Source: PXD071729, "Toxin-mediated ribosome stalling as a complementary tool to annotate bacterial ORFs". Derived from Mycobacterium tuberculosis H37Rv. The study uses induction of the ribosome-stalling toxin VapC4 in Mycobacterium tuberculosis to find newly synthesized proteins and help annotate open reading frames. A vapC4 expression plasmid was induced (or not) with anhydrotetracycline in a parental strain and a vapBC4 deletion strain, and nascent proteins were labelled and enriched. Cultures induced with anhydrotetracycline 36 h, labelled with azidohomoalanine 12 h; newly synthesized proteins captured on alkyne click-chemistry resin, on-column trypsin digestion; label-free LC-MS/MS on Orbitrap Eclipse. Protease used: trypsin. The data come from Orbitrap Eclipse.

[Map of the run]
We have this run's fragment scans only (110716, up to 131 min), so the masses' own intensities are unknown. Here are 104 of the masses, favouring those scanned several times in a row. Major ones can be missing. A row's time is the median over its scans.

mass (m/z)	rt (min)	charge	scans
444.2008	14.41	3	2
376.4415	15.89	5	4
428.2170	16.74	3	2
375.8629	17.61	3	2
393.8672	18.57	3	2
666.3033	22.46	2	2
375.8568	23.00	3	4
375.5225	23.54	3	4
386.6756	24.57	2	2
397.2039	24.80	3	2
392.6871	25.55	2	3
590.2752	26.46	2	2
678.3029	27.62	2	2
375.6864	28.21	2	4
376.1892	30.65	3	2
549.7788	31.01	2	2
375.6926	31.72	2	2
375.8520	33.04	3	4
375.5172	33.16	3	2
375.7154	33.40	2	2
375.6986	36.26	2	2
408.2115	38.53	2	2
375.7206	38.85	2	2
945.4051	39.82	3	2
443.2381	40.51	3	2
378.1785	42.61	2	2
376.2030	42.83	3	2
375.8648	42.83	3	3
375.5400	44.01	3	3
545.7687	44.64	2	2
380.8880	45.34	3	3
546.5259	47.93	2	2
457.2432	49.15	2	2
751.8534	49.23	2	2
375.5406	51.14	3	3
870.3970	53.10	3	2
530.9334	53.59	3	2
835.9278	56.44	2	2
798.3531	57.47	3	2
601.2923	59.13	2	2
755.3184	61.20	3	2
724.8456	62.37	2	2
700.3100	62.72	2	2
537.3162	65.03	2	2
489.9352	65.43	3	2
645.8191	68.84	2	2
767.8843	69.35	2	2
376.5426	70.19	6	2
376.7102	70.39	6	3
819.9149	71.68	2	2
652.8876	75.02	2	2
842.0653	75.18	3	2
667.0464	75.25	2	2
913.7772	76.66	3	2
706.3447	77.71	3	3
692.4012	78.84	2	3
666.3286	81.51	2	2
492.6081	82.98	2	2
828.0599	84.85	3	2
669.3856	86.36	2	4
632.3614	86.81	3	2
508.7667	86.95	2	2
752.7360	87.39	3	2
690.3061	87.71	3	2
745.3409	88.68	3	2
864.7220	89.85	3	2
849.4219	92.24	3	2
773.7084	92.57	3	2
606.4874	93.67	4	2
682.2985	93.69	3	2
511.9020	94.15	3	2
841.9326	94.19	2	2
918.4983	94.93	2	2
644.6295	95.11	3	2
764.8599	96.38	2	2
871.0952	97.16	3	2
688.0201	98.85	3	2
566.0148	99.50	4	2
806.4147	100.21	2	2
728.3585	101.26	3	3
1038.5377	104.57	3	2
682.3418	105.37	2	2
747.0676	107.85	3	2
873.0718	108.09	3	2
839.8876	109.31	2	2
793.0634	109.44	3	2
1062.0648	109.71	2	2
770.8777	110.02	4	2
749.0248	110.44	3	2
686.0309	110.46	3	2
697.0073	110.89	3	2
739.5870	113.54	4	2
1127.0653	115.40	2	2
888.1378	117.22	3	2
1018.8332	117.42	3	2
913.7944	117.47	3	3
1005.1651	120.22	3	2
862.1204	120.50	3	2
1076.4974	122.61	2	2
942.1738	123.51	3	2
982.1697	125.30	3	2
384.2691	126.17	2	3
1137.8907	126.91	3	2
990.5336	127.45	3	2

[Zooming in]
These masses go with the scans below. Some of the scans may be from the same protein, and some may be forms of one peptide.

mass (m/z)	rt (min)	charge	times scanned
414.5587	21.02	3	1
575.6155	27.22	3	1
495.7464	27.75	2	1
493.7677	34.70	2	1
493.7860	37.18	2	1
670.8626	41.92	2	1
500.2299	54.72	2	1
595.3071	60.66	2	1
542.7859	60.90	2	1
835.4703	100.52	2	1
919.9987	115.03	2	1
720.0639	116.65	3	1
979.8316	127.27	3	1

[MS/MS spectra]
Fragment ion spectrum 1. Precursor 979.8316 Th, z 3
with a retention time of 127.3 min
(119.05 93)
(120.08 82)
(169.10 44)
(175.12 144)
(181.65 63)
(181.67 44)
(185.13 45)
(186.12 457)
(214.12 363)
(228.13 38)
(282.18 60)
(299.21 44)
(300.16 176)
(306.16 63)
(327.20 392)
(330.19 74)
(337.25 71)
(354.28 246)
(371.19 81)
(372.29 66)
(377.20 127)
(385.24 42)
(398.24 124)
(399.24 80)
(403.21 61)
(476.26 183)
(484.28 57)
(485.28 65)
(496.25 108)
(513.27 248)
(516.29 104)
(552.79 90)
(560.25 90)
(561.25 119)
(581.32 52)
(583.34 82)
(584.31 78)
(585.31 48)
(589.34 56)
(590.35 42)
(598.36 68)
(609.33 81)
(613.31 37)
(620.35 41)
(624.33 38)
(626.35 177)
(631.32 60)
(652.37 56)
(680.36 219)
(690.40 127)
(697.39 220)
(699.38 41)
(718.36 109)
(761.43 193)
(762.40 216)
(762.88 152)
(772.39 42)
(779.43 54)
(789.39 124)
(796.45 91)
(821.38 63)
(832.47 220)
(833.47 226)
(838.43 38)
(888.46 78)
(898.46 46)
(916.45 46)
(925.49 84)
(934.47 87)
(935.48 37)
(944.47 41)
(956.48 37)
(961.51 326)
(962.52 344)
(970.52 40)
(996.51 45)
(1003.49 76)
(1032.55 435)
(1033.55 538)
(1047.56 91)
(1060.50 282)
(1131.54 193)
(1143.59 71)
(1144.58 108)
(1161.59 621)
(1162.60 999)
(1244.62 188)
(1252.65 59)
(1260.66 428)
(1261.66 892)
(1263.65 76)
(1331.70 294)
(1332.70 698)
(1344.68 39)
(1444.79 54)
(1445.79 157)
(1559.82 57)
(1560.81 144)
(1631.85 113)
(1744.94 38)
Match: C[+57.0215]PLTSYVLIGFSQGAVIAGDVASDIGNGR
Confidence: 0.90
Not ruled out: nothing close
What each peak is: 120.08 (Imm-F); 175.12 (y1); 403.21 (y4); 516.29 (y5); 613.31 (y6-H2O); 631.32 (y6); 718.36 (y7); 789.39 (y8); 821.38 (b7); 888.46 (y9); 916.45 (b8-H2O); 934.47 (b8); 1003.49 (y10); 1047.56 (b9); 1060.50 (y11); 1131.54 (y12); 1244.62 (y13); 1331.70 (y27-H2O 2+)
Likely also present: NVLADLAVEAEAATIVAMR [z=2] - 214.12 (b2); 306.16 (y2); 327.20 (b3); 377.20 (y3); 398.24 (b4); 476.26 (y4); 513.27 (b5); 690.40 (y6); 697.39 (b7); 761.43 (y7); 832.47 (y8); 925.49 (b9); 1032.55 (y10); 1161.59 (y11); 1260.66 (y12); 1444.79 (y14); 1559.82 (y15)

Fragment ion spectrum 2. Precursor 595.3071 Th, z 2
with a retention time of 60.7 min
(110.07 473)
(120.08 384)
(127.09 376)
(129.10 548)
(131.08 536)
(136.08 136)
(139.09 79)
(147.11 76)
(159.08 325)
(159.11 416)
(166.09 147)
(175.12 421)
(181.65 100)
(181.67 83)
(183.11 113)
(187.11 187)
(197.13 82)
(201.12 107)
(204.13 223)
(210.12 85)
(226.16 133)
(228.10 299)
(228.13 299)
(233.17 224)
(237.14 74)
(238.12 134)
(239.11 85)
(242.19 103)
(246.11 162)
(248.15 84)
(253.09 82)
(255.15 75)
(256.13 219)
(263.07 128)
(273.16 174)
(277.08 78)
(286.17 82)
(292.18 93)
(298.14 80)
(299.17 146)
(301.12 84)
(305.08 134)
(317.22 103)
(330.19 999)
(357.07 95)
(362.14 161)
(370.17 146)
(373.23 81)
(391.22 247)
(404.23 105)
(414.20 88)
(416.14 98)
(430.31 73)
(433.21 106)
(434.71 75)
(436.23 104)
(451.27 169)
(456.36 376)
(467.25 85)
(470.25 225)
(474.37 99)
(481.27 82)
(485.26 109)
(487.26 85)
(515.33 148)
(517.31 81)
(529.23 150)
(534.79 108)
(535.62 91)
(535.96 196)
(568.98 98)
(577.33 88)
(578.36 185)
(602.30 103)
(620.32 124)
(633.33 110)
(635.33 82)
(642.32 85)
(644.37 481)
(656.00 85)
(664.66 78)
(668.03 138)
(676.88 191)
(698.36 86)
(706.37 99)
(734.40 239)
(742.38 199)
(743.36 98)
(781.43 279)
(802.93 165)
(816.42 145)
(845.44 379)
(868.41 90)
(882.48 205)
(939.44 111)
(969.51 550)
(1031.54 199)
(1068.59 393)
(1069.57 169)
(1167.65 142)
Match: SASVDDANLLKG
Confidence: 0.90
Not ruled out: nothing close
What each peak is: 131.08 (a2); 159.08 (b2); 187.11 (y2-NH3); 204.13 (y2); 228.10 (b3-H2O); 246.11 (b3); 317.22 (y3); 430.31 (y4); 845.44 (y8); 1031.54 (y10)

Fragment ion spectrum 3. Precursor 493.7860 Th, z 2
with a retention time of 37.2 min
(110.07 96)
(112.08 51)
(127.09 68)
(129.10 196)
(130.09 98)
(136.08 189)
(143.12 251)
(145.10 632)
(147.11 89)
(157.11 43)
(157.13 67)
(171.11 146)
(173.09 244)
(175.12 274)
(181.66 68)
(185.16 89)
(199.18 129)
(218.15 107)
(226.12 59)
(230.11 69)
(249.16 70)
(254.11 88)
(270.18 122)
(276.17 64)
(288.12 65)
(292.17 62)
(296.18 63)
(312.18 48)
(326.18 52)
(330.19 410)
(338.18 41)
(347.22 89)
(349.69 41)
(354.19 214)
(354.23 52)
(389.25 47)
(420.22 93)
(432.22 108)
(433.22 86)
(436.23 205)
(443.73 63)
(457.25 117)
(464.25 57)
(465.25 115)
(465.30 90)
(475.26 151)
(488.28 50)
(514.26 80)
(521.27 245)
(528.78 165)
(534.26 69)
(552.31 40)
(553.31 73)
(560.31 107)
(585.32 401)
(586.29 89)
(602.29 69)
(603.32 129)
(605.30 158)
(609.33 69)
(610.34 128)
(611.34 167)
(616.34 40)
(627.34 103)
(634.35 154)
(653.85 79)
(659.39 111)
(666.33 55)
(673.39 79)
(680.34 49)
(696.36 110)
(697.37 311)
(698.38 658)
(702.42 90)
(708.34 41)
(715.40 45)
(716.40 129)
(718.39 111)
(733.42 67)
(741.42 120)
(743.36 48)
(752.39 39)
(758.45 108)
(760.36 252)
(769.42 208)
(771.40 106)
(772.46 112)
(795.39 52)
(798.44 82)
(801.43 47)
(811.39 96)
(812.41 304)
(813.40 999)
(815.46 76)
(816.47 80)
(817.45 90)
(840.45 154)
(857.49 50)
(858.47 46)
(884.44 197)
Match: RDEILAAAK
Confidence: 0.90
Not ruled out: nothing close
What each peak is: 129.10 (y1-H2O); 130.09 (y1-NH3); 147.11 (y1); 218.15 (y2); 349.69 (b6 2+); 514.26 (b4); 609.33 (b5-H2O); 627.34 (b5); 698.38 (b6); 741.42 (a7); 752.39 (b7-NH3); 769.42 (b7); 840.45 (b8)
Likely also present: TADSGYLTR [z=2] - 173.09 (b2); 175.12 (y1); 276.17 (y2); 288.12 (b3); 389.25 (y3); 696.36 (y6); 811.39 (y7)

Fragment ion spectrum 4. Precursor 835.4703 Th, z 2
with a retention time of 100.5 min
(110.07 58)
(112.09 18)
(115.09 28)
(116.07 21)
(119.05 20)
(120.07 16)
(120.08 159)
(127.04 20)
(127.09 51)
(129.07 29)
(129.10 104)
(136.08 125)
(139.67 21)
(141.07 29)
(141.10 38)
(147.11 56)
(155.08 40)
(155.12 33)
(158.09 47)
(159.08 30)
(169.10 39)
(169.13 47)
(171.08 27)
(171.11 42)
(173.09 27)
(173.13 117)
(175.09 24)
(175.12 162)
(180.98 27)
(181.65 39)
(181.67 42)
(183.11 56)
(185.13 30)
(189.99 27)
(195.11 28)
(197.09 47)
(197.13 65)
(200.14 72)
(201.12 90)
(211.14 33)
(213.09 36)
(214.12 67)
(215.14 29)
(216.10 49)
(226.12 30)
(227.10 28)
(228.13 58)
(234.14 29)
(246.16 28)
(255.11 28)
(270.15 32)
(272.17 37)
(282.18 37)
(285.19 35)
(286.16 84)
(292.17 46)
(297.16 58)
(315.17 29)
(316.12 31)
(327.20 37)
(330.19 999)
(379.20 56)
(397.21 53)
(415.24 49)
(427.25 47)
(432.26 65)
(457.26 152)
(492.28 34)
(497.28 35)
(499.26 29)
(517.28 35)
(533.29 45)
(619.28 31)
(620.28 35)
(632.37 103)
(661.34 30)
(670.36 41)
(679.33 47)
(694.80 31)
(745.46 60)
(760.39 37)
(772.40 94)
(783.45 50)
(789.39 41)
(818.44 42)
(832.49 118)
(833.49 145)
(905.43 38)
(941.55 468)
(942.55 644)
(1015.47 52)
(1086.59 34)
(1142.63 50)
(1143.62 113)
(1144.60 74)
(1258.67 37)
Match: unknown

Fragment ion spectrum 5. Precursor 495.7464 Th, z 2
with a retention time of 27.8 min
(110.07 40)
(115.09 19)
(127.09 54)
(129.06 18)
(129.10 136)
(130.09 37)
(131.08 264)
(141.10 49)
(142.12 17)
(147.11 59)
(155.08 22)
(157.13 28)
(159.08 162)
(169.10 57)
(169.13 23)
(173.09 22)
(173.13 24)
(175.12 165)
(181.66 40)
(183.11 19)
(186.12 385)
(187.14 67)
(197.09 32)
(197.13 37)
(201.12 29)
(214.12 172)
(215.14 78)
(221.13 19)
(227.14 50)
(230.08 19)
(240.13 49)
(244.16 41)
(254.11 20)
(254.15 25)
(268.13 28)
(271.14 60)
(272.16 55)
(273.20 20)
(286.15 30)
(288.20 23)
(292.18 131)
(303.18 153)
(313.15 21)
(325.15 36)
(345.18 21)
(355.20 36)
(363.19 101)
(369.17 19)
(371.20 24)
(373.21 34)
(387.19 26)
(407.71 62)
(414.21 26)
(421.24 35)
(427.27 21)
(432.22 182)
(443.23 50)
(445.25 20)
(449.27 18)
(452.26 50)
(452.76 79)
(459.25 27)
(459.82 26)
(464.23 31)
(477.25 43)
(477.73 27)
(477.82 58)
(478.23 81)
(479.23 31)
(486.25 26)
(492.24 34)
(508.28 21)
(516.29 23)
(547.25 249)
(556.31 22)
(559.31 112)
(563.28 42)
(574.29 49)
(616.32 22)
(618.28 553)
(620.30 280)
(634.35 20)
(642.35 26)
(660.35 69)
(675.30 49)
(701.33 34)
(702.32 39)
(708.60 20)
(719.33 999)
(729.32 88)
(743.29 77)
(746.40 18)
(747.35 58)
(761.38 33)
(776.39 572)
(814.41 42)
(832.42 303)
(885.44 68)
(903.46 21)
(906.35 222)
Match: SALTADEQR
Confidence: 0.99
Not ruled out: nothing close
What each peak is: 131.08 (a2); 155.08 (TA-H2O internal); 159.08 (b2); 173.09 (TA internal); 175.12 (y1); 187.14 (LT-CO internal); 197.13 (LT-H2O internal); 215.14 (LT internal); 244.16 (a3); 254.15 (b3-H2O); 272.16 (b3); 286.15 (y2-NH3); 303.18 (y2); 355.20 (b4-H2O); 373.21 (b4); 407.71 (y7-H2O 2+); 414.21 (y3-H2O); 432.22 (y3); 443.23 (y8-H2O 2+); 547.25 (y4); 618.28 (y5); 701.33 (y6-H2O); 702.32 (y6-NH3); 719.33 (y6); 814.41 (y7-H2O); 832.42 (y7); 885.44 (y8-H2O); 903.46 (y8)

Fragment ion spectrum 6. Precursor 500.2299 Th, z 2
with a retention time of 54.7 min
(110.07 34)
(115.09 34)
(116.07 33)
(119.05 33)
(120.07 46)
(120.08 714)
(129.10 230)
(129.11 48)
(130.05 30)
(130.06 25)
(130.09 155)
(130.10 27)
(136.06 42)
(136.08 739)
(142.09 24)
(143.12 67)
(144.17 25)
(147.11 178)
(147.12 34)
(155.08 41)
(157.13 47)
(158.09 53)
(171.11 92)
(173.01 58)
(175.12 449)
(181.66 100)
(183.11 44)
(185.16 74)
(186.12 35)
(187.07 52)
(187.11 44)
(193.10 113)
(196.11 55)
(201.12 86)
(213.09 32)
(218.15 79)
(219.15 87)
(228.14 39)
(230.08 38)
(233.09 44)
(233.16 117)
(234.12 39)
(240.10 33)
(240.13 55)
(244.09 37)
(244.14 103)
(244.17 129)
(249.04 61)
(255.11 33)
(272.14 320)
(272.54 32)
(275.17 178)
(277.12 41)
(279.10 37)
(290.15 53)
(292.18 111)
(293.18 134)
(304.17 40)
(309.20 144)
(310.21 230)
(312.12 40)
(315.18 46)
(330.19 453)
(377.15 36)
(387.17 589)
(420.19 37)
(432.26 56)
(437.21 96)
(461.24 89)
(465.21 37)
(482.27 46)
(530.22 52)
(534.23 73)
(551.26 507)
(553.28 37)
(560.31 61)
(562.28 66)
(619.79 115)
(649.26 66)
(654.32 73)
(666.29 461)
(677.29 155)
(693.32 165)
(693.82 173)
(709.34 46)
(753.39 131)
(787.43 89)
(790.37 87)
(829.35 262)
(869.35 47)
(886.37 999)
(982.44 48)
Match: LGYDNFDR
Confidence: 0.99
Not ruled out: nothing close
What each peak is: 120.08 (Imm-F); 129.11 (Imm-R); 136.08 (Imm-Y); 143.12 (a2); 158.09 (y1-NH3); 171.11 (b2); 175.12 (y1); 230.08 (DN internal); 272.14 (y2-H2O); 279.10 (YD internal); 290.15 (y2); 377.15 (DNF internal); 420.19 (y3-NH3); 437.21 (y3); 534.23 (y4-NH3); 551.26 (y4); 649.26 (y5-NH3); 666.29 (y5); 829.35 (y6); 869.35 (y7-NH3); 886.37 (y7)
Likely also present: IFEREDFTGEGAK [z=3] - 147.11 (y1); 218.15 (y2); 275.17 (y3); 461.24 (y5); 562.28 (y6); 790.37 (b6)

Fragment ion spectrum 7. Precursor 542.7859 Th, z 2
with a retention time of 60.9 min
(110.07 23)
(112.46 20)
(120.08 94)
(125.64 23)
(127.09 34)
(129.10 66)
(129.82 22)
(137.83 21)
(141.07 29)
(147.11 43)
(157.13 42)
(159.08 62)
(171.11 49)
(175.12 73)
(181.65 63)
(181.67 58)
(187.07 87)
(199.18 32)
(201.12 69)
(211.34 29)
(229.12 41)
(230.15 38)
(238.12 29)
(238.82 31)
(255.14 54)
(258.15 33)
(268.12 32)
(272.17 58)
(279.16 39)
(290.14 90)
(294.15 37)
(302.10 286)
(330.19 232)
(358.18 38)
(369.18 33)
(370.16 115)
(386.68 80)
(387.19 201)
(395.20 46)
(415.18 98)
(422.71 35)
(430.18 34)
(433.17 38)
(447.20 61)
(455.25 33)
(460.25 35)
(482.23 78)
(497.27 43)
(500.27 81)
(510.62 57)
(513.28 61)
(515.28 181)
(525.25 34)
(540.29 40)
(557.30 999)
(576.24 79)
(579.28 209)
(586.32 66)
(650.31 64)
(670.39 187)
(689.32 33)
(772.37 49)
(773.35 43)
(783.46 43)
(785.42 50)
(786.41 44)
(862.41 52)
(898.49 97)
Match: GEDLLPSTPR
Confidence: 0.99
Not ruled out: nothing close
What each peak is: 159.08 (a2); 175.12 (y1); 187.07 (b2); 201.12 (DL-CO internal); 229.12 (DL internal); 255.14 (y2-NH3); 272.17 (y2); 279.16 (y5 2+); 302.10 (b3); 387.19 (a4); 415.18 (b4); 460.25 (y4); 540.29 (y5-NH3); 557.30 (y5); 670.39 (y6); 783.46 (y7); 898.49 (y8)

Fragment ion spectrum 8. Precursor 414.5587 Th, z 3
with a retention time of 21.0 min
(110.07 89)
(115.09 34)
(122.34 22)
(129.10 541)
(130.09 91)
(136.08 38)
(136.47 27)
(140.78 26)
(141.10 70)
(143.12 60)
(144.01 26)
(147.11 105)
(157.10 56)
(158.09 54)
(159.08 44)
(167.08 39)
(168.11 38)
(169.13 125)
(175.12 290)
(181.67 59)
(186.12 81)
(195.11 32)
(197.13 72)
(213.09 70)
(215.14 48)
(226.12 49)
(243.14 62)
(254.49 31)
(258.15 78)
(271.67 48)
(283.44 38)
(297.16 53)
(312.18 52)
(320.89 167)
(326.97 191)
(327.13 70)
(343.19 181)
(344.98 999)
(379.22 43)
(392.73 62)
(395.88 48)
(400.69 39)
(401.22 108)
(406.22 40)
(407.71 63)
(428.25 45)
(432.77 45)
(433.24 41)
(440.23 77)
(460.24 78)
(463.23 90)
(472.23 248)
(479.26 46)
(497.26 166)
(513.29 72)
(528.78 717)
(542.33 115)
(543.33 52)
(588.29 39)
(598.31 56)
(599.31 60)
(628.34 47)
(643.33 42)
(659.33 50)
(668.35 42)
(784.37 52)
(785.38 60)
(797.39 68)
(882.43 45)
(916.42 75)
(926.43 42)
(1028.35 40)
Match: unassigned

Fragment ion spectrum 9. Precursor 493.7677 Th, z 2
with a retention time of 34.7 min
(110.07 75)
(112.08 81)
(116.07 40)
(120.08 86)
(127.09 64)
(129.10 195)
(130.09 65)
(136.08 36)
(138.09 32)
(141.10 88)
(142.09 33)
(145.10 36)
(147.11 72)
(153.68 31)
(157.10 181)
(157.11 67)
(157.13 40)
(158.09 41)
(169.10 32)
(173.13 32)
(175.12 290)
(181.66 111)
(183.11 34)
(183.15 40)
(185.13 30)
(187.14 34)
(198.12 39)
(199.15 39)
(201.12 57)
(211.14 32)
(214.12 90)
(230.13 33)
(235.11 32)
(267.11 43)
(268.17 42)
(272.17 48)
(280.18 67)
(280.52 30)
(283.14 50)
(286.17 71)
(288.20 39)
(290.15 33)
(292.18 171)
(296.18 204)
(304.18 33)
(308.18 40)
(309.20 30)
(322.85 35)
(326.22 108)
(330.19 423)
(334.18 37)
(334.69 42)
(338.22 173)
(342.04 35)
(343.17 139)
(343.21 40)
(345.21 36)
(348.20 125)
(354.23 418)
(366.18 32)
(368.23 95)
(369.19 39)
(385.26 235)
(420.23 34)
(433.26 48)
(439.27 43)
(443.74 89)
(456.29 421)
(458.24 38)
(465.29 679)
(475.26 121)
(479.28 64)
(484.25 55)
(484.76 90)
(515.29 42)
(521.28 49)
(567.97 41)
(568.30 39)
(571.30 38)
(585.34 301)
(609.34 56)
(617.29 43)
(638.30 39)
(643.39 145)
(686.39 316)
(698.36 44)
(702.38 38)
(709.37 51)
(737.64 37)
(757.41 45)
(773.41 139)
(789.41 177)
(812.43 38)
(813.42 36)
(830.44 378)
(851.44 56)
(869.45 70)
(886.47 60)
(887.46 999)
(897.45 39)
Match: VGGSTEAPLR
Confidence: 0.99
Not ruled out: nothing close
What each peak is: 129.10 (a2); 141.10 (AP-CO internal); 157.10 (b2); 157.11 (y1-H2O); 158.09 (y1-NH3); 169.10 (AP internal); 175.12 (y1); 183.15 (PL-CO internal); 211.14 (PL internal); 214.12 (b3); 283.14 (b4-H2O); 288.20 (y2); 334.69 (y6-H2O 2+); 368.23 (y3-NH3); 385.26 (y3); 439.27 (y4-NH3); 456.29 (y4); 484.76 (precursor-H2O 2+); 585.34 (y5); 686.39 (y6); 773.41 (y7); 813.42 (y8-NH3); 830.44 (y8); 869.45 (y9-H2O); 887.46 (y9)

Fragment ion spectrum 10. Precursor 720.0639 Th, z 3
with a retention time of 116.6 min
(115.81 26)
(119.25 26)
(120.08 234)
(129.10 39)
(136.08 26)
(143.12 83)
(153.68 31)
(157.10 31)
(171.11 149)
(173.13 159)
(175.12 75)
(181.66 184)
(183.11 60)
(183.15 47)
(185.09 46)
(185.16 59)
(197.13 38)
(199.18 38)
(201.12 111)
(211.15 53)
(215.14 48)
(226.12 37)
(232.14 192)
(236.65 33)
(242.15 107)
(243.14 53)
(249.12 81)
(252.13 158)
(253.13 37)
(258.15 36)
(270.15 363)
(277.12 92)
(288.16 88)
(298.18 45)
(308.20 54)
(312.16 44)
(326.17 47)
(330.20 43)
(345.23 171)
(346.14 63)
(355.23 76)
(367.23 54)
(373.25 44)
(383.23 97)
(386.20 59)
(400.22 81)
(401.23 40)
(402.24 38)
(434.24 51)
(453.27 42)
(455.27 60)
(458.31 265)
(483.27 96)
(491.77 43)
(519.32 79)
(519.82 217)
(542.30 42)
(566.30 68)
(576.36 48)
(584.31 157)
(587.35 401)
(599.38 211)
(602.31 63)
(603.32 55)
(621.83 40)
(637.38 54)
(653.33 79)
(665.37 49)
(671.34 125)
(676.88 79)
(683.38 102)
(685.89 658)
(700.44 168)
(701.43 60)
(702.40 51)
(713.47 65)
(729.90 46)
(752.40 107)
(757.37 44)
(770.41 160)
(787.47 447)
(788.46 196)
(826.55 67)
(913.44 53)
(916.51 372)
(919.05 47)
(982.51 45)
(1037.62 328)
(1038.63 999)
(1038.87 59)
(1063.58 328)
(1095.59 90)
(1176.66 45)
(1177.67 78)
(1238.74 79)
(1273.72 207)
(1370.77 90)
Match: VAATGTTVSPPLFESLELLGR
Confidence: 0.99
Not ruled out: nothing close
What each peak is: 120.08 (Imm-F); 143.12 (a2); 157.10 (SP-CO internal); 171.11 (b2); 173.13 (TV-CO internal); 175.12 (y1); 183.11 (TV-H2O internal); 183.15 (PL-CO internal); 185.09 (SP internal); 201.12 (TV internal); 211.15 (PL internal); 215.14 (LE-CO internal); 232.14 (y2); 242.15 (b3); 243.14 (LE internal); 249.12 (FE-CO internal); 270.15 (TVS-H2O internal); 277.12 (FE internal); 288.16 (TVS internal); 308.20 (PPL internal); 345.23 (y3); 400.22 (b5); 458.31 (y4); 584.31 (b7-H2O); 587.35 (y5); 602.31 (b7); 671.34 (PPLFES internal); 676.88 (y12-H2O 2+); 683.38 (b8-H2O); 685.89 (y12 2+); 700.44 (y6); 770.41 (b9-H2O); 787.47 (y7); 916.51 (y8); 1063.58 (y9); 1176.66 (y10); 1273.72 (y11); 1370.77 (y12)

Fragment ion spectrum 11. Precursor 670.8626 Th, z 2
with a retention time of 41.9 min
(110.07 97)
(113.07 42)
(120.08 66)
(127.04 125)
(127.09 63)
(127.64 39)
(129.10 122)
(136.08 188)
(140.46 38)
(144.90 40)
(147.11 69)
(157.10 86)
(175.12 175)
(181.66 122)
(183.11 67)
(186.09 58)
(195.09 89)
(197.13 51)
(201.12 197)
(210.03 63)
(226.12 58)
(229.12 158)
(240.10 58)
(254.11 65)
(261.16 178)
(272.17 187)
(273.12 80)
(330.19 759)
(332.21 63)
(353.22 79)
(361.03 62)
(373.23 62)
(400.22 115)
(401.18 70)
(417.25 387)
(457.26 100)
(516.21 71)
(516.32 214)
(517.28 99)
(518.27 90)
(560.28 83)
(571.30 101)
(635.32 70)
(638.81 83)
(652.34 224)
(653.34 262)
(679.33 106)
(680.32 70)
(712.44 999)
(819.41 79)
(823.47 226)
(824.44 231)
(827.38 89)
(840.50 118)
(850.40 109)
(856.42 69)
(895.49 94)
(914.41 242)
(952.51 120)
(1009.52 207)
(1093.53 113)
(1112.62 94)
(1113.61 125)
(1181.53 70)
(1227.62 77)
Match: IDSGQQPVVGVNK
Confidence: 0.99
Not ruled out: nothing close
What each peak is: 129.10 (y1-H2O); 147.11 (y1); 201.12 (a2); 229.12 (b2); 261.16 (y2); 273.12 (SGQ internal); 400.22 (y4-NH3); 401.18 (SGQQ internal); 417.25 (y4); 516.32 (y5); 712.44 (y7); 823.47 (y8-NH3); 840.50 (y8); 1112.62 (y11); 1227.62 (y12)

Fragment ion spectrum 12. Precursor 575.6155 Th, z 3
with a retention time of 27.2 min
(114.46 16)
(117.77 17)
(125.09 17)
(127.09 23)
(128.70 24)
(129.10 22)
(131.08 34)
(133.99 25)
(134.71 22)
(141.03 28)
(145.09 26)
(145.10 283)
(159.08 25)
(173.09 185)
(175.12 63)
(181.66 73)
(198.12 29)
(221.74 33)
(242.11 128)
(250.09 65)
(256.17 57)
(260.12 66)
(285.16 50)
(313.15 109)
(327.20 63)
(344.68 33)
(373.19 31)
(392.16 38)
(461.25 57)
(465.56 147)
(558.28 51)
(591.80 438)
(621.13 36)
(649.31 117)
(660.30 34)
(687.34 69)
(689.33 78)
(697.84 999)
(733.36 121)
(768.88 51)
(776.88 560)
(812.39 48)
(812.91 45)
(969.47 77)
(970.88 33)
Match: TASAPDGRPGQPEATNR
Confidence: 0.99
Not ruled out: nothing close
What each peak is: 131.08 (AS-CO internal); 145.09 (y2 2+); 145.10 (a2); 159.08 (AS internal); 173.09 (b2); 175.12 (y1); 242.11 (b3-H2O); 260.12 (b3); 313.15 (b4-H2O); 461.25 (y4); 591.80 (y11 2+); 649.31 (y12 2+); 687.34 (y6); 689.33 (y13-NH3 2+); 697.84 (y13 2+); 733.36 (y14 2+); 776.88 (y15 2+); 812.39 (y16 2+); 969.47 (y9)

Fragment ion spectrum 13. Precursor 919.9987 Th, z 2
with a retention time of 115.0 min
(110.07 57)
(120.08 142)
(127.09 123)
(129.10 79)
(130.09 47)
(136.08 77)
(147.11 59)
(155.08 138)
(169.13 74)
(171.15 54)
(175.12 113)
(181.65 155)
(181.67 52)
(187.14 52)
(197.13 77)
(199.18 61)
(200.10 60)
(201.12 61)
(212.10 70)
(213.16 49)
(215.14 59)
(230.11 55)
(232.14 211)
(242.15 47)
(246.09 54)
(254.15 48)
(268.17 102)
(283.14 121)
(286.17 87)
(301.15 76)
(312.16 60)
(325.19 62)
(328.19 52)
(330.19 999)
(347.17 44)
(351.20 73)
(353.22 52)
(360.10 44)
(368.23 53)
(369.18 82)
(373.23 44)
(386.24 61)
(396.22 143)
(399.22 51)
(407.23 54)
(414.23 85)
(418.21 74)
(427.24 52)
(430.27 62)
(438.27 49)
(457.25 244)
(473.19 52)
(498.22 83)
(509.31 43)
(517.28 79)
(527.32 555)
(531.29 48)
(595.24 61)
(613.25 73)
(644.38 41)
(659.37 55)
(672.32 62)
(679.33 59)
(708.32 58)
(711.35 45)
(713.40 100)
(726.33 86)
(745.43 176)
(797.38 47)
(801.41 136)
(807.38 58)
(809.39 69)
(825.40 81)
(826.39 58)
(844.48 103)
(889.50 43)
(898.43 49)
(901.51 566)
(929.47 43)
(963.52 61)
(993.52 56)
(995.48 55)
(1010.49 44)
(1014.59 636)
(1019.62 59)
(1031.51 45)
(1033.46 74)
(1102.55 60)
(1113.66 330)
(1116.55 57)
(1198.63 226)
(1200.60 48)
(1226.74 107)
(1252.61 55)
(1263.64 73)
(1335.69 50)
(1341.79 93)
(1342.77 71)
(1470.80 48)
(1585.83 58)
Match: GPVDEDLVLGVTLIADGR
Confidence: 0.99
Not ruled out: nothing close
What each peak is: 127.09 (a2); 155.08 (b2); 175.12 (y1); 232.14 (y2); 254.15 (b3); 312.16 (PVD internal); 328.19 (DLV internal); 347.17 (y3); 360.10 (DED internal); 369.18 (b4); 418.21 (y4); 473.19 (DEDL internal); 498.22 (b5); 531.29 (y5); 595.24 (b6-H2O); 613.25 (b6); 644.38 (y6); 708.32 (b7-H2O); 726.33 (b7); 745.43 (y7); 807.38 (b8-H2O); 825.40 (b8); 844.48 (y8); 901.51 (y9); 1014.59 (y10); 1113.66 (y11); 1226.74 (y12); 1341.79 (y13); 1470.80 (y14); 1585.83 (y15)
Likely also present: AGATLINMEFVQFHPTGMVWPPSVK [z=3] - 147.11 (y1); 200.10 (b3); 301.15 (b4); 414.23 (b5); 430.27 (y4); 527.32 (b6); 713.40 (y6); 1198.63 (y11); 1335.69 (y12)

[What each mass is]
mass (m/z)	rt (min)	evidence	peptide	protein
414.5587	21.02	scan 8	unlabelled	-
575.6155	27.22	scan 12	TASAPDGRPGQPEATNR	Probable transcriptional regulatory protein (Probably TetR-family) (O06169)
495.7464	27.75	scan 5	SALTADEQR	mshD
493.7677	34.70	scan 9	VGGSTEAPLR	Probable transcriptional regulator (O08377)
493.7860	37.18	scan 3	RDEILAAAK	Probable transcriptional regulator (O08377)
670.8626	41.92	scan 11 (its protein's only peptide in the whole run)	IDSGQQPVVGVNK	mutB (rests on one peptide)
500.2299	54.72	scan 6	LGYDNFDR	gltX
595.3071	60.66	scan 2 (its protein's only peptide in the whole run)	SASVDDANLLKG	nuoK (rests on one peptide)
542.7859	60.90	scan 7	GEDLLPSTPR	gltX
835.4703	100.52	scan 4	unlabelled	-
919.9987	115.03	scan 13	GPVDEDLVLGVTLIADGR	cut6
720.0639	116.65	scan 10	VAATGTTVSPPLFESLELLGR	gltX
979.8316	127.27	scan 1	C[+57.0215]PLTSYVLIGFSQGAVIAGDVASDIGNGR	cut6

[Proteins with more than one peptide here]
- Scans 1 and 13: 2 peptides of Carboxylesterase/lipase Culp6 (cut6, O53581). These scans cover residues 164-210 of its 336 residues.
- Scans 3 and 9: 2 peptides of Probable transcriptional regulator (Rv1534, O08377). These scans cover residues 21-29 and 89-98 of its 225 residues.
- Scans 6, 7 and 10: 3 peptides of Glutamate--tRNA ligase (gltX, P9WFV9). These scans cover residues 130-137, 215-224 and 453-473 of its 490 residues.